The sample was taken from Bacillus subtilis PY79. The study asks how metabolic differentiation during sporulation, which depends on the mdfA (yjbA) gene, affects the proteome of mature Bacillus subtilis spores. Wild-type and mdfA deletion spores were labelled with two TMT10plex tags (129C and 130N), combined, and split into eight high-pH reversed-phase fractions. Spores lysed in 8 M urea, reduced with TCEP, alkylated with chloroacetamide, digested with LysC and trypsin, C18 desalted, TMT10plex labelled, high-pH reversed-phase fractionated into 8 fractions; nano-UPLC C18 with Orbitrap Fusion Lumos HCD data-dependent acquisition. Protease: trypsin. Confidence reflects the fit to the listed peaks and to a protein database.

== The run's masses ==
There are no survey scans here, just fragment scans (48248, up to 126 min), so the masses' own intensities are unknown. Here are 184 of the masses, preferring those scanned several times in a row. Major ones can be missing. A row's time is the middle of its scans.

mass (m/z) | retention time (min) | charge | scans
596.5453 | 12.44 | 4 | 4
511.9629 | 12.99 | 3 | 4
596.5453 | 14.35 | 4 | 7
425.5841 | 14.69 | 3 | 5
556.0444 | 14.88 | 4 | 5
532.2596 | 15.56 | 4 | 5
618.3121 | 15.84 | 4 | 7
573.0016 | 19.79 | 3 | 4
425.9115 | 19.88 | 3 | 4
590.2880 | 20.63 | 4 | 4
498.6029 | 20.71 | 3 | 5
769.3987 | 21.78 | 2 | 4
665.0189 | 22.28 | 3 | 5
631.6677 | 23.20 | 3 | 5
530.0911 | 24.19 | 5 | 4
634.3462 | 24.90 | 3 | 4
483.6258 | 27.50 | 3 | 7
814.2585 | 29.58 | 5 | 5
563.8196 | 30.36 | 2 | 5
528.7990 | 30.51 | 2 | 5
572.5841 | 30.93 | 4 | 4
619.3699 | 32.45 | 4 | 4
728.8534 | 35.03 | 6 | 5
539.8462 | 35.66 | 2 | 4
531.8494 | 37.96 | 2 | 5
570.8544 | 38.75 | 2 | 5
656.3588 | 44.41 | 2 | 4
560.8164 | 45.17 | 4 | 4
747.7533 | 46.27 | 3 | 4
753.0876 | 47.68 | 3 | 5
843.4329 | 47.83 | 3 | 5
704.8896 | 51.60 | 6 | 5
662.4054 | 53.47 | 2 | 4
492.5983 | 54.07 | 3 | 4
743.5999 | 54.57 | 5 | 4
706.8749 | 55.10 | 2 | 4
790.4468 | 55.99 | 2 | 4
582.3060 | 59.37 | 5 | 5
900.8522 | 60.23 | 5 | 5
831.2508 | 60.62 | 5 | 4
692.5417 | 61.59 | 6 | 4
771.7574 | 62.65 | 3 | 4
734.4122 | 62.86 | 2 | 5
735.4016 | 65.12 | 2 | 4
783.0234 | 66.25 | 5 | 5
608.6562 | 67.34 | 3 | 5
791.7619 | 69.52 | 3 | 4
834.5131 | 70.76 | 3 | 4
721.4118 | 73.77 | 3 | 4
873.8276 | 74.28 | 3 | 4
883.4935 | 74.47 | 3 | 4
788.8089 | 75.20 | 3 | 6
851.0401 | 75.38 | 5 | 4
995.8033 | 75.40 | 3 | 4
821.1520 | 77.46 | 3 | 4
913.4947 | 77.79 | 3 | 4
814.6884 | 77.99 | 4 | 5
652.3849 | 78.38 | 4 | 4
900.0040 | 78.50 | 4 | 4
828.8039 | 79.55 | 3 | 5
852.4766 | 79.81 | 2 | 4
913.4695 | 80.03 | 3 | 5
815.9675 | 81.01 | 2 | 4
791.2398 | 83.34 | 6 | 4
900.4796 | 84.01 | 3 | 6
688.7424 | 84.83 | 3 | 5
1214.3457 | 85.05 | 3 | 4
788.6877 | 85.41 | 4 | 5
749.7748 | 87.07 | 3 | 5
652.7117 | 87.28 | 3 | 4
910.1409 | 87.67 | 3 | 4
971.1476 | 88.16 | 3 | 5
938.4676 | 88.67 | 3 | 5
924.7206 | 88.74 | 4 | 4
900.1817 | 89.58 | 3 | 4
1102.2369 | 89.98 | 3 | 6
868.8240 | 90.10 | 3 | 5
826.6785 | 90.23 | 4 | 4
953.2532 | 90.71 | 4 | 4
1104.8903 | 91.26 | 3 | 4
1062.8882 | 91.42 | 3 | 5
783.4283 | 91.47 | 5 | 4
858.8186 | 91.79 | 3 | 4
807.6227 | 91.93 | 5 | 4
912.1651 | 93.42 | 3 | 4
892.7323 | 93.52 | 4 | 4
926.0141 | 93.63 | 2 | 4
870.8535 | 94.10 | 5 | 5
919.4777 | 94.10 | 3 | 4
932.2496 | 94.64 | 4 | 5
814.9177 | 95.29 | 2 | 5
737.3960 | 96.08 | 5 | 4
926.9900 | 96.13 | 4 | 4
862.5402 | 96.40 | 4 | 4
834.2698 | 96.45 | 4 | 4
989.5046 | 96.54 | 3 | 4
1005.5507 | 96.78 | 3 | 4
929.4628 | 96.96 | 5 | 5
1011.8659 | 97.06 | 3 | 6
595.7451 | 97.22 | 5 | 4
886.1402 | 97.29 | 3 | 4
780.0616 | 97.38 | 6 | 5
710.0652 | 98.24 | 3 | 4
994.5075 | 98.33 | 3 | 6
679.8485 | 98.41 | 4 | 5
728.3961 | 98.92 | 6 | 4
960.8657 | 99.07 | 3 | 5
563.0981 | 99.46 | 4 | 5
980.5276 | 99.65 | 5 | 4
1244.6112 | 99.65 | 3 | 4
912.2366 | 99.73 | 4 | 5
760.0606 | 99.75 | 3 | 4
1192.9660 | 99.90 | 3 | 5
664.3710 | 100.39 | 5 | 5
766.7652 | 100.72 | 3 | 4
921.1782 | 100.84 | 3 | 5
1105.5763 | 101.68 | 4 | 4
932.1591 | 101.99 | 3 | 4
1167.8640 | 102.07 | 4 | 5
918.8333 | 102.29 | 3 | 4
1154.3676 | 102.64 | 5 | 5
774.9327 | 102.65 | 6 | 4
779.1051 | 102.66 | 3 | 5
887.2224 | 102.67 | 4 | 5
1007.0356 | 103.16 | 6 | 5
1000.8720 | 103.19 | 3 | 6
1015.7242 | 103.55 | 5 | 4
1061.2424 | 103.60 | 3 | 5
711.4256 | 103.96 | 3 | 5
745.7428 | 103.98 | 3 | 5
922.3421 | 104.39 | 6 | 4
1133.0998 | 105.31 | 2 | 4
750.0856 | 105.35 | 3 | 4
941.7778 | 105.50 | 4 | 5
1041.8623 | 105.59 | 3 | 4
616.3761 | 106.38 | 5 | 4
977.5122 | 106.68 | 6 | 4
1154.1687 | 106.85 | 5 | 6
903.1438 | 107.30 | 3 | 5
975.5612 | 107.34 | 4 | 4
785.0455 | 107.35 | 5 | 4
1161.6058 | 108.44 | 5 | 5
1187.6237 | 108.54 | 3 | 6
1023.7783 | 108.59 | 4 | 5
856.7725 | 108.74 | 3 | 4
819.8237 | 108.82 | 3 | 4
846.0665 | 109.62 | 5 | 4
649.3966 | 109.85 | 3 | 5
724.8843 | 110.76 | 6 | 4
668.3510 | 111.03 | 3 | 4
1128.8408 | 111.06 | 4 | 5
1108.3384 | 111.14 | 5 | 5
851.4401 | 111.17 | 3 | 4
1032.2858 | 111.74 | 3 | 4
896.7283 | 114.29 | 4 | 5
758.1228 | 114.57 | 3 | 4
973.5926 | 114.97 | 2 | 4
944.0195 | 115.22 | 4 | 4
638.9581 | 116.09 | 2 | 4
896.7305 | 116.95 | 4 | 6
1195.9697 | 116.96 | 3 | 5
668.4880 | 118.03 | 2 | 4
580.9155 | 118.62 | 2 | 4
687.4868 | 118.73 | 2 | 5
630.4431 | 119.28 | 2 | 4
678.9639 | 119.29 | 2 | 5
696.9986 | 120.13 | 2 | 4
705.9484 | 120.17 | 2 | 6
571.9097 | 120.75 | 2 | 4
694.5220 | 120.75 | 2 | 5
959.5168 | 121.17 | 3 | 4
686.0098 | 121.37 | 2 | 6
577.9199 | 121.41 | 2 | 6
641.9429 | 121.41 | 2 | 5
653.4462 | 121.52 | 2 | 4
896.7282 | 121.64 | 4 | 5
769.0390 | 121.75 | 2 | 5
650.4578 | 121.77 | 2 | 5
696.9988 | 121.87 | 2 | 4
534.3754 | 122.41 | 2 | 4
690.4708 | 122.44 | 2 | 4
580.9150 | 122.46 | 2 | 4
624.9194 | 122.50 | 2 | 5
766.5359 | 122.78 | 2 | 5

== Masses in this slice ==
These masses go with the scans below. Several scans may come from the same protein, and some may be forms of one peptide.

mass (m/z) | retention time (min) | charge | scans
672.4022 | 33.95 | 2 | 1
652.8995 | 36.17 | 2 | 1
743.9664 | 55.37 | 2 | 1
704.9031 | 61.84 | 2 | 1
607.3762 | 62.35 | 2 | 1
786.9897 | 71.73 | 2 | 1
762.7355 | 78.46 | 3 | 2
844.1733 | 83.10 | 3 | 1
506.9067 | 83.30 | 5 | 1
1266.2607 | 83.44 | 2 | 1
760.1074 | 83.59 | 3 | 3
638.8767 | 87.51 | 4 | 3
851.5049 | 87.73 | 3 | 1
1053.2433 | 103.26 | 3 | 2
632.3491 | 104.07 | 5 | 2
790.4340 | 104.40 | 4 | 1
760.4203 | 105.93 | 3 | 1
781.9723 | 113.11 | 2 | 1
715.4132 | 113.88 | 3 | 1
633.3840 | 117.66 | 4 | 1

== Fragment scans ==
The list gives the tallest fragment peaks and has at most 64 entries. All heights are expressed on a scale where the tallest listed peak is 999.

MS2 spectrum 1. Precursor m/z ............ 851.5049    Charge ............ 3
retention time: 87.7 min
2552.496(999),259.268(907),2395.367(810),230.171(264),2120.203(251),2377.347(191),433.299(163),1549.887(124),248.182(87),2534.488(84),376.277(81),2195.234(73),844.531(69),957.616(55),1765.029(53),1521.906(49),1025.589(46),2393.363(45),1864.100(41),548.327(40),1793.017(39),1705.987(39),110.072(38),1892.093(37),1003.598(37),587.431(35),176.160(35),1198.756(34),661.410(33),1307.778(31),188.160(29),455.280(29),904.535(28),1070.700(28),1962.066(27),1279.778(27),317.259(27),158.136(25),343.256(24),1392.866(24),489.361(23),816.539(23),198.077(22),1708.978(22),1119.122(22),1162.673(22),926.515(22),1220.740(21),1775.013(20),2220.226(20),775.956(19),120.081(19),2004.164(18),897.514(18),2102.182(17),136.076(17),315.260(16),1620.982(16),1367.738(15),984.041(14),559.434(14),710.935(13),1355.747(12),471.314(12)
Rank 1: no peptide assigned

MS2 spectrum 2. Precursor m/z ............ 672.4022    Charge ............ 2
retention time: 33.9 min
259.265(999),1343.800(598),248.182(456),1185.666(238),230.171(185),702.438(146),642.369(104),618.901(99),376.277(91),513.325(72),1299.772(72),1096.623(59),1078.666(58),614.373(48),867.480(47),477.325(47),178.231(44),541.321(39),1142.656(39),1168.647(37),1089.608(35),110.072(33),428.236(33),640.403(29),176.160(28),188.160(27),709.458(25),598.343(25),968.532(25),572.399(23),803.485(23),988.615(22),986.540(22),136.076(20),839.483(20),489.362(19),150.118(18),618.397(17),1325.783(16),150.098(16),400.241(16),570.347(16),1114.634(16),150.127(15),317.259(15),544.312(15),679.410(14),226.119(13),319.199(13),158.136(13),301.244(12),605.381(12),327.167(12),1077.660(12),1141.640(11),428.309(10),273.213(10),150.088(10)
Rank 1: (+229.16)-Q(-17.03)SITPQTK(+229.16)
Reliability: 75%
Source protein: Putative aspartate aminotransferase YhdR (yhdR, O07587), if the peptide is right
Annotated peaks:
  230.171 tag ion
  376.277 y1
  400.241 a2
  428.236 b2
  477.325 y2
  513.325 a3
  541.321 b3
  605.381 y3
  614.373 a4
  642.369 b4
  702.438 y4
  803.485 y5
  839.483 a6
  867.480 b6
  968.532 b7
  1343.800 p

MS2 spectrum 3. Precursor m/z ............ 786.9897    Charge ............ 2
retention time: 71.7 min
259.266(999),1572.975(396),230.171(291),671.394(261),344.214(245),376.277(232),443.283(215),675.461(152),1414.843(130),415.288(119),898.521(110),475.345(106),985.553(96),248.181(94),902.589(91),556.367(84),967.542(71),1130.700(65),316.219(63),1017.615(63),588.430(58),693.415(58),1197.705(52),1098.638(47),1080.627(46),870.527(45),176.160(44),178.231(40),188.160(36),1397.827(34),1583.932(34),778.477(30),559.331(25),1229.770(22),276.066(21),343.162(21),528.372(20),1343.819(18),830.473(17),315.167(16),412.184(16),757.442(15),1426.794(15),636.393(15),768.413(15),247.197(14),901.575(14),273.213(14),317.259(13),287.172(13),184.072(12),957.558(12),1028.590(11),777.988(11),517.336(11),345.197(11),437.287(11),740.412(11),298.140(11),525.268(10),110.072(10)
Rank 1: (+229.16)-NVIDNISLVK(+229.16)
Reliability: 99%
Source protein: CdaA regulatory protein CdaR (cdaR, O34659)
Annotated peaks:
  230.171 tag ion
  315.167 int(NIS)
  316.219 a1
  343.162 int(IDN)
  344.214 b1
  376.277 y1
  415.288 a2
  443.283 b2
  475.345 y2
  528.372 a3
  556.367 b3
  588.430 y3
  671.394 b4
  675.461 y4
  768.413 b5-NH3
  777.988 p-H2O²⁺
  778.477 p-NH3²⁺
  870.527 a6
  898.521 b6
  902.589 y6
  957.558 a7
  967.542 b7-H2O
  985.553 b7
  1017.615 y7
  1080.627 b8-H2O
  1098.638 b8
  1130.700 y8
  1197.705 b9
  1229.770 y9
  1572.975 p

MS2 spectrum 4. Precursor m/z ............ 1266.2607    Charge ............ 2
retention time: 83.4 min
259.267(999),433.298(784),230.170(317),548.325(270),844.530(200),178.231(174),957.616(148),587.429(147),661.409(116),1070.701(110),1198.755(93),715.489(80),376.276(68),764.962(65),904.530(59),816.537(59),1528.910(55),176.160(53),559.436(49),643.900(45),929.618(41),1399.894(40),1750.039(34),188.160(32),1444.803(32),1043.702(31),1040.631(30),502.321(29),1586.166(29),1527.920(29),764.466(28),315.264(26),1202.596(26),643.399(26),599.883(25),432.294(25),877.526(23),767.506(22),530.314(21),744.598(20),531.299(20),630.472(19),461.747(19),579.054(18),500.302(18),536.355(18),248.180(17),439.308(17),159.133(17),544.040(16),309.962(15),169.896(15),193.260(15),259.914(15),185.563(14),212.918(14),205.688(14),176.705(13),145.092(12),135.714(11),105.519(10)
Rank 1: (+229.16)-K(+229.16)QELLQSLEVGSVLDGK(+229.16) picked at isotope +1
Reliability: 99%
Source protein: Small ribosomal subunit protein bS1 homolog (ypfD, P38494)
Annotated peaks:
  230.170 tag ion
  376.276 y1
  433.298 y2
  530.314 y3-H2O
  531.299 y3-NH3
  548.325 y3
  559.436 a1
  587.429 b1
  643.399 y4-H2O
  661.409 y4
  715.489 b2
  764.466 b9²⁺
  764.962 b9²⁺+i
  816.537 a3
  844.530 b3
  904.530 y7
  929.618 a4
  957.616 b4
  1070.701 b5
  1198.755 b6
  1527.920 b9

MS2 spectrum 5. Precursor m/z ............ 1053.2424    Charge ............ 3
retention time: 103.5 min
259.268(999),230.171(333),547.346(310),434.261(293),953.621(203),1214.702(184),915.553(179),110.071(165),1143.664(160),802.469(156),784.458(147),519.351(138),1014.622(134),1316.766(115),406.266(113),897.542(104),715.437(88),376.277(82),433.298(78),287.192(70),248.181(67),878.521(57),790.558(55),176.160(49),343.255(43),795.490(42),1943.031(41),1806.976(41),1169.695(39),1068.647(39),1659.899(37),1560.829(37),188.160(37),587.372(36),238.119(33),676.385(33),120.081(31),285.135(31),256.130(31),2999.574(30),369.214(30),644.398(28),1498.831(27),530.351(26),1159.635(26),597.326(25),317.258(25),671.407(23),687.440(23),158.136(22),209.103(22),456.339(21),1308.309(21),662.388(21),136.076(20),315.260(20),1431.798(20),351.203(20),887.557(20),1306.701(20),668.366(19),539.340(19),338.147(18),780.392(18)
Rank 1: (+229.16)-GFIPASLVEAHFVEDFTDYK(+229.16)GK(+229.16)
Reliability: 99%
Source protein: Small ribosomal subunit protein bS1 homolog (ypfD, P38494)
Annotated peaks:
  110.071 H immonium
  120.081 F immonium
  136.076 Y immonium
  209.103 int(AH)
  230.171 tag ion
  238.119 int(PAS-H2O)
  256.130 int(PAS)
  285.135 int(HF)
  287.192 b1
  338.147 int(EAH)
  369.214 int(IPAS)
  376.277 y1
  406.266 a2
  433.298 y2
  434.261 b2
  519.351 a3
  547.346 b3
  597.326 int(PASLVE)
  644.398 b4
  676.385 b11²⁺
  687.440 a5
  715.437 b5
  784.458 b6-H2O
  790.558 y3
  802.469 b6
  887.557 a7
  897.542 b7-H2O
  915.553 b7
  953.621 y4
  1014.622 b8
  1068.647 y5
  1143.664 b9
  1169.695 y6
  1214.702 b10
  1316.766 y7
  1431.798 y8
  1498.831 b12
  1560.829 y9
  1659.899 y10
  1806.976 y11

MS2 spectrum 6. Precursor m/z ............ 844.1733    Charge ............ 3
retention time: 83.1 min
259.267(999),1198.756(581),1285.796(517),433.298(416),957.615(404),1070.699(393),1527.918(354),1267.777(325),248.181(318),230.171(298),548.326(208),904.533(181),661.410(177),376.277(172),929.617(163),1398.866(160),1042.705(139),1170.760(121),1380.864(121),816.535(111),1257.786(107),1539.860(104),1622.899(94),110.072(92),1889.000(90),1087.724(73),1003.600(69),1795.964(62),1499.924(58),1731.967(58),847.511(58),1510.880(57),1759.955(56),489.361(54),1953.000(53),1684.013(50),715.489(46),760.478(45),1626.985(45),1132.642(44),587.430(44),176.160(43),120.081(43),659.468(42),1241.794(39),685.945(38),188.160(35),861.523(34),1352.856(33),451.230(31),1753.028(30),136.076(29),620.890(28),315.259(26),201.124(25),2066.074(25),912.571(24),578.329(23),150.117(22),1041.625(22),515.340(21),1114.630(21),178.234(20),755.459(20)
Rank 1: (+229.16)-K(+229.16)QELLQSLEVGSVLDGK(+229.16)
Reliability: 99%
Source protein: Small ribosomal subunit protein bS1 homolog (ypfD, P38494)
Annotated peaks:
  201.124 int(SL)
  230.171 tag ion
  376.277 y1
  433.298 y2
  548.326 y3
  587.430 b1
  661.410 y4
  715.489 b2
  755.459 b9-H2O²⁺
  760.478 y5
  816.535 a3
  847.511 y6
  904.533 y7
  929.617 a4
  957.615 b4
  1003.600 y8
  1042.705 a5
  1070.699 b5
  1114.630 y9-H2O
  1132.642 y9
  1170.760 a6
  1198.756 b6
  1267.777 b7-H2O
  1285.796 b7
  1380.864 b8-H2O
  1398.866 b8
  1499.924 a9
  1510.880 b9-NH3
  1527.918 b9
  1626.985 b10
  1684.013 b11
  1753.028 b12-H2O

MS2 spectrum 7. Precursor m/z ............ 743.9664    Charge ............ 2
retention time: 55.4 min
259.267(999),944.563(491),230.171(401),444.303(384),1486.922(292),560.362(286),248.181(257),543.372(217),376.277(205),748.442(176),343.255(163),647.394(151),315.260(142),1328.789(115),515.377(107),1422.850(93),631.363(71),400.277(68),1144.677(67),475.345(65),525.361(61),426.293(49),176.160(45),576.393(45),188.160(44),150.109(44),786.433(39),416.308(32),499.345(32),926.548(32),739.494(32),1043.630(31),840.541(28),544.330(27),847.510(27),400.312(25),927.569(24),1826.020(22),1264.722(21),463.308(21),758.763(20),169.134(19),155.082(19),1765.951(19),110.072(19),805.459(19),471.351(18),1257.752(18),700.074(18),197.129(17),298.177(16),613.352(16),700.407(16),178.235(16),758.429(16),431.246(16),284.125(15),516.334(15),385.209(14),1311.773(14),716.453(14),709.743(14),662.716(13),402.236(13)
Rank 1: (+229.16)-ITVPVTSPSK(+229.16)
Reliability: 99%
Source protein: CdaA regulatory protein CdaR (cdaR, O34659)
Annotated peaks:
  169.134 int(VP-CO)
  197.129 int(VP)
  230.171 tag ion
  298.177 int(TVP)
  315.260 a1
  343.255 b1
  376.277 y1
  385.209 int(PVTS)
  416.308 a2
  426.293 b2-H2O
  444.303 b2
  463.308 y2
  515.377 a3
  525.361 b3-H2O
  543.372 b3
  560.362 y3
  647.394 y4
  739.494 b5
  748.442 y5
  840.541 b6
  847.510 y6
  926.548 y7-H2O
  927.569 b7
  944.563 y7
  1043.630 y8
  1144.677 y9
  1486.922 p

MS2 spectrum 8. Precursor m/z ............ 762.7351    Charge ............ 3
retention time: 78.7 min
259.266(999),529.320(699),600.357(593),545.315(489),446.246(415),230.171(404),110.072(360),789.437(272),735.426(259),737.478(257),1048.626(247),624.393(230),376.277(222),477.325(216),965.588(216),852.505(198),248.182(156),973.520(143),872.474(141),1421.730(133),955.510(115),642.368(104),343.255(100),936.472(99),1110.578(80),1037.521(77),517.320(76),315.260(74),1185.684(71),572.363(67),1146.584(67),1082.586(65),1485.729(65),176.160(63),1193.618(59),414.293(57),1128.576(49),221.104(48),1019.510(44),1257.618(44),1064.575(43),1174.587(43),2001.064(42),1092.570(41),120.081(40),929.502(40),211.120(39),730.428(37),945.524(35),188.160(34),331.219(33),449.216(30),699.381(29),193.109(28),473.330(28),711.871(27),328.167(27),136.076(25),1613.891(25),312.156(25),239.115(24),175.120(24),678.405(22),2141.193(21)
Rank 1: (+229.16)-TDVPFM(+15.99)THM(+15.99)LDLFTK(+229.16)
Reliability: 99%
Source protein: Imidazoleglycerol-phosphate dehydratase (hisB, O34683)
Annotated peaks:
  110.072 H immonium
  120.081 F immonium
  230.171 tag ion
  312.156 int(DVP)
  331.219 b1
  376.277 y1
  446.246 b2
  477.325 y2
  517.320 a3
  545.315 b3
  624.393 y3
  642.368 b4
  737.478 y4
  789.437 b5
  852.505 y5
  872.474 b6-CH4SO
  936.472 b6
  965.588 y6
  973.520 b7-CH4SO
  1019.510 b7-H2O
  1037.521 b7
  1048.626 y7-CH4SO
  1110.578 b8-CH4SO
  1146.584 a8
  1174.587 b8
  1185.684 y8-CH4SO
  1257.618 b9-CH4SO
  1485.729 b11-CH4SO

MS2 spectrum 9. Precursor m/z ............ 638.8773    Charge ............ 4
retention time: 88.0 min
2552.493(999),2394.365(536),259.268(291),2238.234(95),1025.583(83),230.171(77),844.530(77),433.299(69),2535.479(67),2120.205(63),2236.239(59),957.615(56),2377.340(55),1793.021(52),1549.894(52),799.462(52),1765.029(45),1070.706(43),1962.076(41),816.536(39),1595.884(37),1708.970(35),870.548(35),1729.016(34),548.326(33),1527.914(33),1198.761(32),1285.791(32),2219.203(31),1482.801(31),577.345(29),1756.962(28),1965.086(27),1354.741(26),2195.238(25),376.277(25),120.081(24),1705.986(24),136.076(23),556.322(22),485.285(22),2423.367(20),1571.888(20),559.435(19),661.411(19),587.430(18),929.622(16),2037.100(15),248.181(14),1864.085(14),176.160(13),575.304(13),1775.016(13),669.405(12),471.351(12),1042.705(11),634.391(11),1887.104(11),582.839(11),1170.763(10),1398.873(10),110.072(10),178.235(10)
Against scan 6, the neutral mass is about 21.98 Da heavier. Shared peaks include scan 6's b5, b6, b7, b8, y1, y2, y3 and y4. Moved by the same mass: scan 6's b9 to 1549.894, b11 to 1705.986.
Rank 1: (+229.16)-K(+229.16)QELLQSLEVGSVLDGK(+229.16), carrying a sodium ion in place of a proton (+21.982 Da) at an undetermined site
Reliability: 90%
Source protein: Small ribosomal subunit protein bS1 homolog (ypfD, P38494)
Annotated peaks:
  230.171 tag ion
  376.277 y1
  433.299 y2
  548.326 y3
  559.435 a1
  587.430 b1
  634.391 b7-H2O²⁺
  661.411 y4
  816.536 a3
  844.530 b3
  929.622 a4
  957.615 b4
  1042.705 a5
  1070.706 b5
  1170.763 a6
  1198.761 b6
  1285.791 b7
  1354.741 y11
  1398.873 b8
  1482.801 y12
  1549.894 b9
  1595.884 y13
  1705.986 b11
  1708.970 y14
  1765.029 a12
  1775.016 b12-H2O
  1793.021 b12
  2120.205 b15
  2552.493 p

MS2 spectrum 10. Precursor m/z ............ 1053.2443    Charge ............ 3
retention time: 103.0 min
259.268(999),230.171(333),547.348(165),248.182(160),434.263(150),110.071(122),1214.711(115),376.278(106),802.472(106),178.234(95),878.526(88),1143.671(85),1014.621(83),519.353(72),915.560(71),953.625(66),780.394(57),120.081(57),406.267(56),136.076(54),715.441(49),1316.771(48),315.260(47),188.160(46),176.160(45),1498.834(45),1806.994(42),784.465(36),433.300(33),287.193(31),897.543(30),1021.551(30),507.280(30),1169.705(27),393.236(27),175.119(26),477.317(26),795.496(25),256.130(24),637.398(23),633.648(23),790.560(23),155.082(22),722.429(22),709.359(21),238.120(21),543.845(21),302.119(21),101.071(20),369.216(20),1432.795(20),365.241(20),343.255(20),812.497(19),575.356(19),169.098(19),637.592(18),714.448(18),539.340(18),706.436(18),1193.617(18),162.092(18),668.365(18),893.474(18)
The same precursor as scan 5. Shared peaks include scan 5's b12, y1, y2, y3, y4, y6, y7 and y11.
Rank 1: (+229.16)-GFIPASLVEAHFVEDFTDYK(+229.16)GK(+229.16)
Reliability: 99%
Source protein: Small ribosomal subunit protein bS1 homolog (ypfD, P38494)
Annotated peaks:
  110.071 H immonium
  120.081 F immonium
  136.076 Y immonium
  169.098 int(PA)
  230.171 tag ion
  238.120 int(PAS-H2O)
  256.130 int(PAS)
  287.193 b1
  369.216 int(IPAS)
  376.278 y1
  406.267 a2
  433.300 y2
  434.263 b2
  477.317 y4²⁺
  519.353 a3
  547.348 b3
  715.441 b5
  784.465 b6-H2O
  790.560 y3
  802.472 b6
  897.543 b7-H2O
  915.560 b7
  953.625 y4
  1014.621 b8
  1143.671 b9
  1169.705 y6
  1214.711 b10
  1316.771 y7
  1498.834 b12
  1806.994 y11

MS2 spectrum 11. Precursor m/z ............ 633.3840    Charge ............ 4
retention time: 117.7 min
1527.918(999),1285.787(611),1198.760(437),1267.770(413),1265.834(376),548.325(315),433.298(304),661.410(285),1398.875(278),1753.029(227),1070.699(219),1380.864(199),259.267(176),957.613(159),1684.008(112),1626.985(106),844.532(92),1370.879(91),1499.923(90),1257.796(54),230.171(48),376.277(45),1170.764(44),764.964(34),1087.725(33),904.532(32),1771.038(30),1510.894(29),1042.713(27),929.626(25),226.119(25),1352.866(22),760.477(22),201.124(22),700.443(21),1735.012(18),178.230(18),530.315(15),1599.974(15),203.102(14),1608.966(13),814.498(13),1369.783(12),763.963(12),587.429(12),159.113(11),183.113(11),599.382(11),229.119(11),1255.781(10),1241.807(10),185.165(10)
Same neutral mass as scan 6, at another charge, but 35 min later. Shared peaks include that scan's b10, b11, y1, y2, y3, y4, y5 and y7.
Rank 1: (+229.16)-K(+229.16)QELLQSLEVGSVLDGK(+229.16)
Reliability: 99%
Source protein: Small ribosomal subunit protein bS1 homolog (ypfD, P38494)
Annotated peaks:
  183.113 int(SL-H2O)
  201.124 int(SL)
  229.119 int(EV)
  230.171 tag ion
  376.277 y1
  433.298 y2
  530.315 y3-H2O
  548.325 y3
  587.429 b1
  661.410 y4
  760.477 y5
  844.532 b3
  904.532 y7
  929.626 a4
  957.613 b4
  1070.699 b5
  1170.764 a6
  1198.760 b6
  1257.796 a7
  1267.770 b7-H2O
  1285.787 b7
  1370.879 a8
  1380.864 b8-H2O
  1398.875 b8
  1499.923 a9
  1510.894 b9-NH3
  1527.918 b9
  1608.966 b10-H2O
  1626.985 b10
  1684.008 b11
  1753.029 b12-H2O
  1771.038 b12

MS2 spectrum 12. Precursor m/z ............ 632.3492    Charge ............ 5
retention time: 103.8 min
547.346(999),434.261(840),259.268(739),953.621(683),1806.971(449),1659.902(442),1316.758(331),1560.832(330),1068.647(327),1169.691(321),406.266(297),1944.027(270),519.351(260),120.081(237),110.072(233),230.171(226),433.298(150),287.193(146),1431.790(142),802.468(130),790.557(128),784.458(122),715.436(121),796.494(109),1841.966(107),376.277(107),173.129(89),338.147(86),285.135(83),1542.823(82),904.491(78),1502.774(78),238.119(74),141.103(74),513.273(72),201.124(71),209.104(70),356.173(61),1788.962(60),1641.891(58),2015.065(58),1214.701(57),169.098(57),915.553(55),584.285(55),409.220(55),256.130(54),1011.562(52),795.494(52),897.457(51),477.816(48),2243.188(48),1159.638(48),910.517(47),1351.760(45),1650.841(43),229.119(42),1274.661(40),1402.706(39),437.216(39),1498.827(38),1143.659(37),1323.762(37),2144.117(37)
Same neutral mass as scan 10, at another charge. Recurring here: that scan's b12, y1, y2, y3, y4, y6, y7 and y11.
Rank 1: (+229.16)-GFIPASLVEAHFVEDFTDYK(+229.16)GK(+229.16)
Reliability: 99%
Source protein: Small ribosomal subunit protein bS1 homolog (ypfD, P38494)
Annotated peaks:
  110.072 H immonium
  120.081 F immonium
  141.103 int(PA-CO)
  169.098 int(PA)
  173.129 int(SL-CO)
  201.124 int(SL)
  209.104 int(AH)
  229.119 int(VE)
  230.171 tag ion
  238.119 int(PAS-H2O)
  256.130 int(PAS)
  285.135 int(HF)
  287.193 b1
  338.147 int(EAH)
  356.173 int(AHF)
  376.277 y1
  406.266 a2
  433.298 y2
  434.261 b2
  437.216 int(VEAH)
  519.351 a3
  547.346 b3
  715.436 b5
  784.458 b6-H2O
  790.557 y3
  802.468 b6
  915.553 b7
  953.621 y4
  1068.647 y5
  1143.659 b9
  1169.691 y6
  1214.701 b10
  1316.758 y7
  1323.762 a11
  1351.760 b11
  1431.790 y8
  1498.827 b12
  1542.823 y9-H2O
  1560.832 y9
  1641.891 y10-H2O
  1659.902 y10
  1788.962 y11-H2O
  1806.971 y11
  1841.966 b15
  1944.027 y12
  2015.065 y13
  2144.117 y14
  2243.188 y15

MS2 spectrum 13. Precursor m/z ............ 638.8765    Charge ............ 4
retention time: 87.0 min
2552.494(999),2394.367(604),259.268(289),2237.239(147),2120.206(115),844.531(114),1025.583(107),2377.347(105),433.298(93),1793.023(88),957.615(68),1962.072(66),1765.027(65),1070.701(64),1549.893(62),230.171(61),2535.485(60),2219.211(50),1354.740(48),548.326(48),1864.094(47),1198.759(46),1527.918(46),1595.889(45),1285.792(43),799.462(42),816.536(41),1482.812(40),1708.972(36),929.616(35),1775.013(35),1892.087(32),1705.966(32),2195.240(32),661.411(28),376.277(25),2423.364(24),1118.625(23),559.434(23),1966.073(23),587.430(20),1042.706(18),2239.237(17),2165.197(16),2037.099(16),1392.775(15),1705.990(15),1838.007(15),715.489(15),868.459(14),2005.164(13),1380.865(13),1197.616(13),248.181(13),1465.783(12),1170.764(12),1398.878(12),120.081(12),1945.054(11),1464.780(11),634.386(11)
The same precursor as scan 9. Recurring here: scan 9's y1, y2, y3, y4, y11, y12, y13 and y14.
Rank 1: (+229.16)-K(+229.16)QELLQSLEVGSVLDGK(+229.16) with a sodium ion in place of a proton (+21.982 Da); the site is not settled
Reliability: 90%
Source protein: Small ribosomal subunit protein bS1 homolog (ypfD, P38494)
Annotated peaks:
  230.171 tag ion
  376.277 y1
  433.298 y2
  548.326 y3
  559.434 a1
  587.430 b1
  661.411 y4
  715.489 b2
  816.536 a3
  844.531 b3
  929.616 a4
  957.615 b4
  1042.706 a5
  1070.701 b5
  1170.764 a6
  1198.759 b6
  1285.792 b7
  1354.740 y11
  1380.865 b8-H2O
  1398.878 b8
  1464.780 y12-H2O
  1465.783 y12-NH3
  1482.812 y12
  1549.893 b9
  1595.889 y13
  1705.990 b11
  1708.972 y14
  1765.027 a12
  1775.013 b12-H2O
  1793.023 b12
  1838.007 y15
  1864.094 a13
  1892.087 b13
  1966.073 y16
  2005.164 b14
  2120.206 b15
  2552.494 p

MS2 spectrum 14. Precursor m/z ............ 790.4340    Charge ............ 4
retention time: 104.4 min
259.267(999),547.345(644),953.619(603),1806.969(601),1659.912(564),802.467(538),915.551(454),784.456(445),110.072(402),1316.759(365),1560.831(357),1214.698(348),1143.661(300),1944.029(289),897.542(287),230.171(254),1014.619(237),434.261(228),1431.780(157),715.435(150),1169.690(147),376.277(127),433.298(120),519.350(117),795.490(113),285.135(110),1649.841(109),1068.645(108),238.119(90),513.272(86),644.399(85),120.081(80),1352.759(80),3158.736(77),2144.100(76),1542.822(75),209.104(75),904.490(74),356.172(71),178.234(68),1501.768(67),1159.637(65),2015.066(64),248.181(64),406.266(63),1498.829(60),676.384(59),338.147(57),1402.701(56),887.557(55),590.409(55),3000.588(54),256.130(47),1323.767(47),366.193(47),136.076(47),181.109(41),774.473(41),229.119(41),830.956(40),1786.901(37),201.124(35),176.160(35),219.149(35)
Rank 1: (+229.16)-GFIPASLVEAHFVEDFTDYK(+229.16)GK(+229.16) picked at isotope +1
Reliability: 99%
Source protein: Small ribosomal subunit protein bS1 homolog (ypfD, P38494)
Annotated peaks:
  110.072 H immonium
  120.081 F immonium
  136.076 Y immonium
  181.109 int(AH-CO)
  201.124 int(SL)
  209.104 int(AH)
  229.119 int(VE)
  230.171 tag ion
  238.119 int(PAS-H2O)
  256.130 int(PAS)
  285.135 int(HF)
  338.147 int(EAH)
  356.172 int(AHF)
  376.277 y1
  406.266 a2
  433.298 y2
  434.261 b2
  519.350 a3
  547.345 b3
  644.399 b4
  676.384 b11²⁺
  715.435 b5
  774.473 a6
  784.456 b6-H2O
  802.467 b6
  887.557 a7
  897.542 b7-H2O
  915.551 b7
  953.619 y4
  1014.619 b8
  1068.645 y5
  1143.661 b9
  1169.690 y6
  1214.698 b10
  1316.759 y7
  1431.780 y8
  1498.829 b12
  1542.822 y9-H2O
  1560.831 y9
  1659.912 y10
  1806.969 y11
  1944.029 y12
  2015.066 y13
  2144.100 y14

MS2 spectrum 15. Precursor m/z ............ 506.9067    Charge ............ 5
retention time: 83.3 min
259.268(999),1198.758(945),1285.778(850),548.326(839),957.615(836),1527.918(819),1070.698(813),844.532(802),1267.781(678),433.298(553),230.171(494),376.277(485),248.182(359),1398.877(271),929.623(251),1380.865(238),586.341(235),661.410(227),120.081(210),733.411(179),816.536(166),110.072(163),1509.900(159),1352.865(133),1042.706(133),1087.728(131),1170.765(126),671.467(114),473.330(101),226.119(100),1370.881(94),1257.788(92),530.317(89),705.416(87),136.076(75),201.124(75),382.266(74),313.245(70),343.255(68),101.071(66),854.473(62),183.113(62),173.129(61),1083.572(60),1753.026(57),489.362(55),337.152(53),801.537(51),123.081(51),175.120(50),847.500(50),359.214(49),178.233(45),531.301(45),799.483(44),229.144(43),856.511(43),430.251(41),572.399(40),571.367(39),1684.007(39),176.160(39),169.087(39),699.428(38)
The same neutral mass as scan 6, in a different charge state and at about the same time. The peaks in common include scan 6's b6, b8, b9, b11, y1, y2, y3 and y4.
Rank 1: (+229.16)-K(+229.16)QELLQSLEVGSVLDGK(+229.16)
Reliability: 99%
Source protein: Small ribosomal subunit protein bS1 homolog (ypfD, P38494)
Annotated peaks:
  101.071 Q immonium
  173.129 int(SL-CO)
  183.113 int(SL-H2O)
  201.124 int(SL)
  230.171 tag ion
  376.277 y1
  433.298 y2
  530.317 y3-H2O
  531.301 y3-NH3
  548.326 y3
  661.410 y4
  816.536 a3
  844.532 b3
  929.623 a4
  957.615 b4
  1042.706 a5
  1070.698 b5
  1170.765 a6
  1198.758 b6
  1267.781 b7-H2O
  1370.881 a8
  1380.865 b8-H2O
  1398.877 b8
  1509.900 b9-H2O
  1527.918 b9
  1684.007 b11
  1753.026 b12-H2O

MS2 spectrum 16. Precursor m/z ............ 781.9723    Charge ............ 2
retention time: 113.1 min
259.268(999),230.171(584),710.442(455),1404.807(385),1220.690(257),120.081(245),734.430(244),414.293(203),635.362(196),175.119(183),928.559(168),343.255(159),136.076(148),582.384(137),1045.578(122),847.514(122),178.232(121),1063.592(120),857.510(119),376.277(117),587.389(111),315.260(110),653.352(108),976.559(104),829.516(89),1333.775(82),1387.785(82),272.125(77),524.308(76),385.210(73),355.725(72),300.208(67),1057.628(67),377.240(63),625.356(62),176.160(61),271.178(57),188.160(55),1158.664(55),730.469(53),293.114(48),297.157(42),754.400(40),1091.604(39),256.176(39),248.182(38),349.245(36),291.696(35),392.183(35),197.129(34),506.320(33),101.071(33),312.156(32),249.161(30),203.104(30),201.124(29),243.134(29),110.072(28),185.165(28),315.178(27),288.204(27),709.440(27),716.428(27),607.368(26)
Rank 1: (+229.16)-IYEVLESLVIR
Reliability: 50%
Other contenders: (+229.16)-IYEVLESLVLR (50%)
Source protein: Uncharacterized protein YrhO (yrhO, O05405)
Annotated peaks for the first candidate:
  136.076 Y immonium
  175.119 y1
  230.171 tag ion
  271.178 y2-NH3
  288.204 y2
  315.260 a1
  343.255 b1
  392.183 int(YEV)
  506.320 b2
  587.389 y5
  607.368 a3
  635.362 b3
  716.428 y6
  734.430 b4
  829.516 y7
  847.514 b5
  976.559 b6
  1045.578 b7-H2O
  1057.628 y9
  1063.592 b7
  1158.664 b8-H2O
  1220.690 y10

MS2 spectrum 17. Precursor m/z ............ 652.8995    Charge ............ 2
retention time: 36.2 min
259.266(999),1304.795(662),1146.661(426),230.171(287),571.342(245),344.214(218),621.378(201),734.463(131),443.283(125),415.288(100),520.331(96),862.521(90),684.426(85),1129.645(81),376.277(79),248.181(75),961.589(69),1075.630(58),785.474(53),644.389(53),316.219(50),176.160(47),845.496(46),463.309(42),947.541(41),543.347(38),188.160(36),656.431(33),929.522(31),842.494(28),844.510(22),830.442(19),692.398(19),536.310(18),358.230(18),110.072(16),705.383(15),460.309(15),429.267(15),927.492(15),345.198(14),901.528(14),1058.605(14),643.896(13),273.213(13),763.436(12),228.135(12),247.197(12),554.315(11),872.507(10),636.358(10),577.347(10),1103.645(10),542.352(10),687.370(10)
Rank 1: (+229.16)-NVQITGSK(+229.16)
Reliability: 99%
Source protein: CdaA regulatory protein CdaR (cdaR, O34659)
Annotated peaks:
  230.171 tag ion
  316.219 a1
  344.214 b1
  376.277 y1
  415.288 a2
  443.283 b2
  463.309 y2
  520.331 y3
  543.347 a3
  554.315 b3-NH3
  571.342 b3
  621.378 y4
  643.896 p-H2O²⁺
  644.389 p-NH3²⁺
  656.431 a4
  684.426 b4
  734.463 y5
  785.474 b5
  842.494 b6
  844.510 y6-H2O
  845.496 y6-NH3
  862.521 y6
  901.528 a7
  929.522 b7
  961.589 y7
  1304.795 p

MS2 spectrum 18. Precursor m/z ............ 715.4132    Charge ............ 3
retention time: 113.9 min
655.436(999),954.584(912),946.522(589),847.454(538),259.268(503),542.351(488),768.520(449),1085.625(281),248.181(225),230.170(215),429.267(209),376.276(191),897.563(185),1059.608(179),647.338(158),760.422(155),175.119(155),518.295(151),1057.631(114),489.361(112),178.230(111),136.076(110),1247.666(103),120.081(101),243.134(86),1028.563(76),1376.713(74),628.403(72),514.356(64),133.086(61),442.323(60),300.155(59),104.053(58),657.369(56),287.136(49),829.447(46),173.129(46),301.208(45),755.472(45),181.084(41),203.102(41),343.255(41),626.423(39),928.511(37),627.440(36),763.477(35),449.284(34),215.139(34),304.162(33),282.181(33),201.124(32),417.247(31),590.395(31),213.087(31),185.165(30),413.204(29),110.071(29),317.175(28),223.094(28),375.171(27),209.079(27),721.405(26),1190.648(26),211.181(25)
Rank 1: (+229.16)-AQLLIEGMIVSLETIER
Reliability: 99%
Source protein: Ribosomal processing cysteine protease Prp (prp, P26942)
Annotated peaks:
  104.053 M immonium
  173.129 int(SL-CO)
  175.119 y1
  201.124 int(SL)
  215.139 int(TI)
  230.170 tag ion
  243.134 int(IE)
  287.136 y2-NH3
  300.155 int(IEG)
  301.208 b1
  304.162 y2
  417.247 y3
  429.267 b2
  514.356 a3
  518.295 y4
  542.351 b3
  627.440 a4
  647.338 y5
  655.436 b4
  760.422 y6
  768.520 b5
  829.447 y7-H2O
  847.454 y7
  897.563 b6
  928.511 y8-H2O
  946.522 y8
  954.584 b7
  1057.631 a8
  1059.608 y9
  1085.625 b8
  1190.648 y10
  1247.666 y11
  1376.713 y12

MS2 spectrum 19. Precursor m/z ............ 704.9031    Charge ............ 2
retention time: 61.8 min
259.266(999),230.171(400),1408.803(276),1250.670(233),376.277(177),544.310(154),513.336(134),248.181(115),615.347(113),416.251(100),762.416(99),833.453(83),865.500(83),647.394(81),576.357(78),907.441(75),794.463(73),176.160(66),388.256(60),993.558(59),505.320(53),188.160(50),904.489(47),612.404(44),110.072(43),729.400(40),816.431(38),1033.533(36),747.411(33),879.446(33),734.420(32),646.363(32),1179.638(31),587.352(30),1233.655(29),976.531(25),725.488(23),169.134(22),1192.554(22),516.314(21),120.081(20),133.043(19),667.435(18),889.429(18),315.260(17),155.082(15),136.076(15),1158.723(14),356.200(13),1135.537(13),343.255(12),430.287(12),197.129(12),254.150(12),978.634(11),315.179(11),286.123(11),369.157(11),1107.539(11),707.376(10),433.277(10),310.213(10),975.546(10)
Rank 1: (+229.16)-WQAFAAEK(+229.16)
Reliability: 99%
Source protein: Probable quorum-quenching lactonase YtnP (ytnP, O34760)
Annotated peaks:
  120.081 F immonium
  230.171 tag ion
  376.277 y1
  388.256 a1
  416.251 b1
  505.320 y2
  516.314 a2
  544.310 b2
  576.357 y3
  587.352 a3
  615.347 b3
  647.394 y4
  734.420 a4
  762.416 b4
  794.463 y5
  816.431 b5-NH3
  833.453 b5
  865.500 y6
  904.489 b6
  975.546 y7-H2O
  976.531 y7-NH3
  993.558 y7
  1033.533 b7
  1408.803 p

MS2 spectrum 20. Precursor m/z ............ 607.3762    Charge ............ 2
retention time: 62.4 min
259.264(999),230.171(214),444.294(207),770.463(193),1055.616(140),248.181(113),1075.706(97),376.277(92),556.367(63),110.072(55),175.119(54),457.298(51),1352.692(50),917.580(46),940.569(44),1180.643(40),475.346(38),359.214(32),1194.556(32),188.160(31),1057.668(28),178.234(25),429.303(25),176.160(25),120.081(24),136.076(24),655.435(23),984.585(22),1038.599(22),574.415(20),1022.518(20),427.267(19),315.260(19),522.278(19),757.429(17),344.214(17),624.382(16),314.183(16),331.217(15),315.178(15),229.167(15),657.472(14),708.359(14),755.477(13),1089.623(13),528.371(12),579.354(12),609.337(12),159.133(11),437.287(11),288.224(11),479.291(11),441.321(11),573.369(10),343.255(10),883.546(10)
Rank 1: (+229.16)-GGLVVDIGVR
Reliability: 99%
Source protein: Small ribosomal subunit protein bS1 homolog (ypfD, P38494)
Annotated peaks:
  175.119 y1
  230.171 tag ion
  314.183 y3-NH3
  344.214 b2
  427.267 y4-NH3
  429.303 a3
  444.294 y4
  457.298 b3
  528.371 a4
  556.367 b4
  655.435 b5
  770.463 b6
  883.546 b7
  940.569 b8

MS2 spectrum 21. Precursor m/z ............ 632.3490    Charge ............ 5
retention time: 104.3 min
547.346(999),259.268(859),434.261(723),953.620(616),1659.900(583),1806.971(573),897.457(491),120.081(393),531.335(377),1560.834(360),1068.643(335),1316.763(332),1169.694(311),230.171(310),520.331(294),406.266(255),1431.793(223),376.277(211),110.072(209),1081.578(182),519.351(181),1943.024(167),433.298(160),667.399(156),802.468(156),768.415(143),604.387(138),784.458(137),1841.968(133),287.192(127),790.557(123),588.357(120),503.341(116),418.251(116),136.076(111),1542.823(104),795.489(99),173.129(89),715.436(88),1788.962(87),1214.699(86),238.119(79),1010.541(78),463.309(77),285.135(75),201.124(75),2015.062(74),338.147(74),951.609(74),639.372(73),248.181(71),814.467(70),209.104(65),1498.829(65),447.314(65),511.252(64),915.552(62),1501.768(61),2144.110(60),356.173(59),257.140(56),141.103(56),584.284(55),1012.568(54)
The same precursor as scan 12. The peaks in common include scan 12's y6, y7, y8, y9, y10, y11, y13 and y14.
Rank 1: (+229.16)-GFIPASLVEAHFVEDFTDYK(+229.16)GK(+229.16)
Reliability: 99%
Source protein: Small ribosomal subunit protein bS1 homolog (ypfD, P38494)
Annotated peaks:
  110.072 H immonium
  120.081 F immonium
  136.076 Y immonium
  173.129 int(SL-CO)
  201.124 int(SL)
  209.104 int(AH)
  230.171 tag ion
  257.140 int(HF-CO)
  285.135 int(HF)
  287.192 b1
  338.147 int(EAH)
  356.173 int(AHF)
  376.277 y1
  406.266 a2
  433.298 y2
  434.261 b2
  519.351 a3
  547.346 b3
  715.436 b5
  784.458 b6-H2O
  790.557 y3
  802.468 b6
  915.552 b7
  953.620 y4
  1068.643 y5
  1169.694 y6
  1214.699 b10
  1316.763 y7
  1431.793 y8
  1498.829 b12
  1542.823 y9-H2O
  1560.834 y9
  1659.900 y10
  1788.962 y11-H2O
  1806.971 y11
  1841.968 b15
  2015.062 y13
  2144.110 y14

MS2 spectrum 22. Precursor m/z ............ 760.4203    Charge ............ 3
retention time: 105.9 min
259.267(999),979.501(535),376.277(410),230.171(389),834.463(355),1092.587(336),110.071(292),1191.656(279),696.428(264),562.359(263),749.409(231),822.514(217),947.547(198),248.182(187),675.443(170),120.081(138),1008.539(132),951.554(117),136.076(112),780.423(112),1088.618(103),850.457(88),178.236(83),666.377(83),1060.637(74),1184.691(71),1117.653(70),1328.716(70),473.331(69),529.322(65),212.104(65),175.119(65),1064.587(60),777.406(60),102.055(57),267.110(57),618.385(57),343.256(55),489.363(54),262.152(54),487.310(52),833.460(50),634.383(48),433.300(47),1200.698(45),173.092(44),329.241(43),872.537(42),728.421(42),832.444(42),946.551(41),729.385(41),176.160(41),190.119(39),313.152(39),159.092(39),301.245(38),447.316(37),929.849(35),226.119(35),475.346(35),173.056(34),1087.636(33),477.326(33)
Rank 1: (+229.16)-VGTFDTELVHEFLWK(+229.16)
Reliability: 99%
Source protein: Imidazoleglycerol-phosphate dehydratase (hisB, O34683)
Annotated peaks:
  102.055 E immonium
  110.071 H immonium
  120.081 F immonium
  159.092 W immonium
  230.171 tag ion
  267.110 int(HE)
  301.245 a1
  329.241 b1
  376.277 y1
  487.310 b3
  562.359 y2
  634.383 b4
  675.443 y3
  729.385 b11²⁺
  749.409 b5
  822.514 y4
  832.444 b6-H2O
  850.457 b6
  951.554 y5
  979.501 b7
  1064.587 a8
  1088.618 y6
  1092.587 b8
  1191.656 b9
  1328.716 b10

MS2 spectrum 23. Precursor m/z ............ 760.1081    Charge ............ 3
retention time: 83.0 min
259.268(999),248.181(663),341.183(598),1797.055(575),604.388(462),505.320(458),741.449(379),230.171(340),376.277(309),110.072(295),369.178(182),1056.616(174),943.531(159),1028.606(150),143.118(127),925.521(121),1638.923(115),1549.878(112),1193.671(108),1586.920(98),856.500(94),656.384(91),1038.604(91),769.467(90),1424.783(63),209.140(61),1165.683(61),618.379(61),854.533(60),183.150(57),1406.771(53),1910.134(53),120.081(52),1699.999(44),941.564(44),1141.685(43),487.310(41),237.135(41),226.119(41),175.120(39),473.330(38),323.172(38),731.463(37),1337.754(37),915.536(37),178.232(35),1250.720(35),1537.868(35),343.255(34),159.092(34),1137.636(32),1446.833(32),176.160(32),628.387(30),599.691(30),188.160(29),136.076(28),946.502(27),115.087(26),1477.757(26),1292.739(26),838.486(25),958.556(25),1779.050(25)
Rank 1: (+229.16)-Q(-17.03)SGIIPISELSSLHVEK(+229.16)
Reliability: 65%
Source protein: Small ribosomal subunit protein bS1 homolog (ypfD, P38494), if the peptide is right
Annotated peaks:
  110.072 H immonium
  230.171 tag ion
  376.277 y1
  487.310 y2-H2O
  505.320 y2
  604.388 y3
  741.449 y4
  854.533 y5
  941.564 y6
  1028.606 y7
  1137.636 b9
  1141.685 y8
  1250.720 b10
  1337.754 b11
  1406.771 b12-H2O
  1424.783 b12
  1537.868 b13
  1549.878 y12-H2O

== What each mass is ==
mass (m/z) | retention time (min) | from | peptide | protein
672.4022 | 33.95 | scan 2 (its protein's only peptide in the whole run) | (+229.16)-Q(-17.03)SITPQTK(+229.16) (uncertain) | yhdR, if the peptide is right (rests on one peptide)
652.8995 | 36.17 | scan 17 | (+229.16)-NVQITGSK(+229.16) | cdaR
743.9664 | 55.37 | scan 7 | (+229.16)-ITVPVTSPSK(+229.16) | cdaR
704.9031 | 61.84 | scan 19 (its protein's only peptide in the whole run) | (+229.16)-WQAFAAEK(+229.16) | ytnP (rests on one peptide)
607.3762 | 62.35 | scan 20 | (+229.16)-GGLVVDIGVR | ypfD
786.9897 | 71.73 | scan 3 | (+229.16)-NVIDNISLVK(+229.16) | cdaR
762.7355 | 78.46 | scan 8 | (+229.16)-TDVPFM(+15.99)THM(+15.99)LDLFTK(+229.16) | hisB
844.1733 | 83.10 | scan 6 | (+229.16)-K(+229.16)QELLQSLEVGSVLDGK(+229.16) | ypfD
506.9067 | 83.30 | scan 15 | (+229.16)-K(+229.16)QELLQSLEVGSVLDGK(+229.16) | ypfD
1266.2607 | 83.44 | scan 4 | (+229.16)-K(+229.16)QELLQSLEVGSVLDGK(+229.16) picked at isotope +1 | ypfD
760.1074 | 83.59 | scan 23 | (+229.16)-Q(-17.03)SGIIPISELSSLHVEK(+229.16) (uncertain) | ypfD, if the peptide is right
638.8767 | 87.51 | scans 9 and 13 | (+229.16)-K(+229.16)QELLQSLEVGSVLDGK(+229.16) plus a sodium ion in place of a proton (+21.982 Da), site not determined | ypfD
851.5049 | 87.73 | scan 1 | unknown | -
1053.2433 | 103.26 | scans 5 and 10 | (+229.16)-GFIPASLVEAHFVEDFTDYK(+229.16)GK(+229.16) | ypfD
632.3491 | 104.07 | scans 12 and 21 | (+229.16)-GFIPASLVEAHFVEDFTDYK(+229.16)GK(+229.16) | ypfD
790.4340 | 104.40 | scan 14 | (+229.16)-GFIPASLVEAHFVEDFTDYK(+229.16)GK(+229.16) picked at isotope +1 | ypfD
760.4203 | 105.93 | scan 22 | (+229.16)-VGTFDTELVHEFLWK(+229.16) | hisB
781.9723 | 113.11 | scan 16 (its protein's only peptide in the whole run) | (+229.16)-IYEVLESLVIR (I or L uncertain) | yrhO (rests on one peptide)
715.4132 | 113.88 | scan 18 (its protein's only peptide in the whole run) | (+229.16)-AQLLIEGMIVSLETIER | prp (rests on one peptide)
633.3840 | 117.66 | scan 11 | (+229.16)-K(+229.16)QELLQSLEVGSVLDGK(+229.16) | ypfD

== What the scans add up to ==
- Scans 3, 7 and 17: 3 peptides of CdaA regulatory protein CdaR (cdaR, O34659). These scans cover residues 170-187 and 226-235 of its 483 residues.
- Scans 4, 5, 6, 9, 10, 11, 12, 13, 14, 15, 20 and 21: 3 peptides of Small ribosomal subunit protein bS1 homolog (ypfD, P38494). These scans cover residues 115-146 and 178-194 of its 382 residues. Scan 23 may belong here too.
- Scans 8 and 22: 2 peptides of Imidazoleglycerol-phosphate dehydratase (hisB, O34683). These scans cover residues 31-45 and 126-140 of its 194 residues.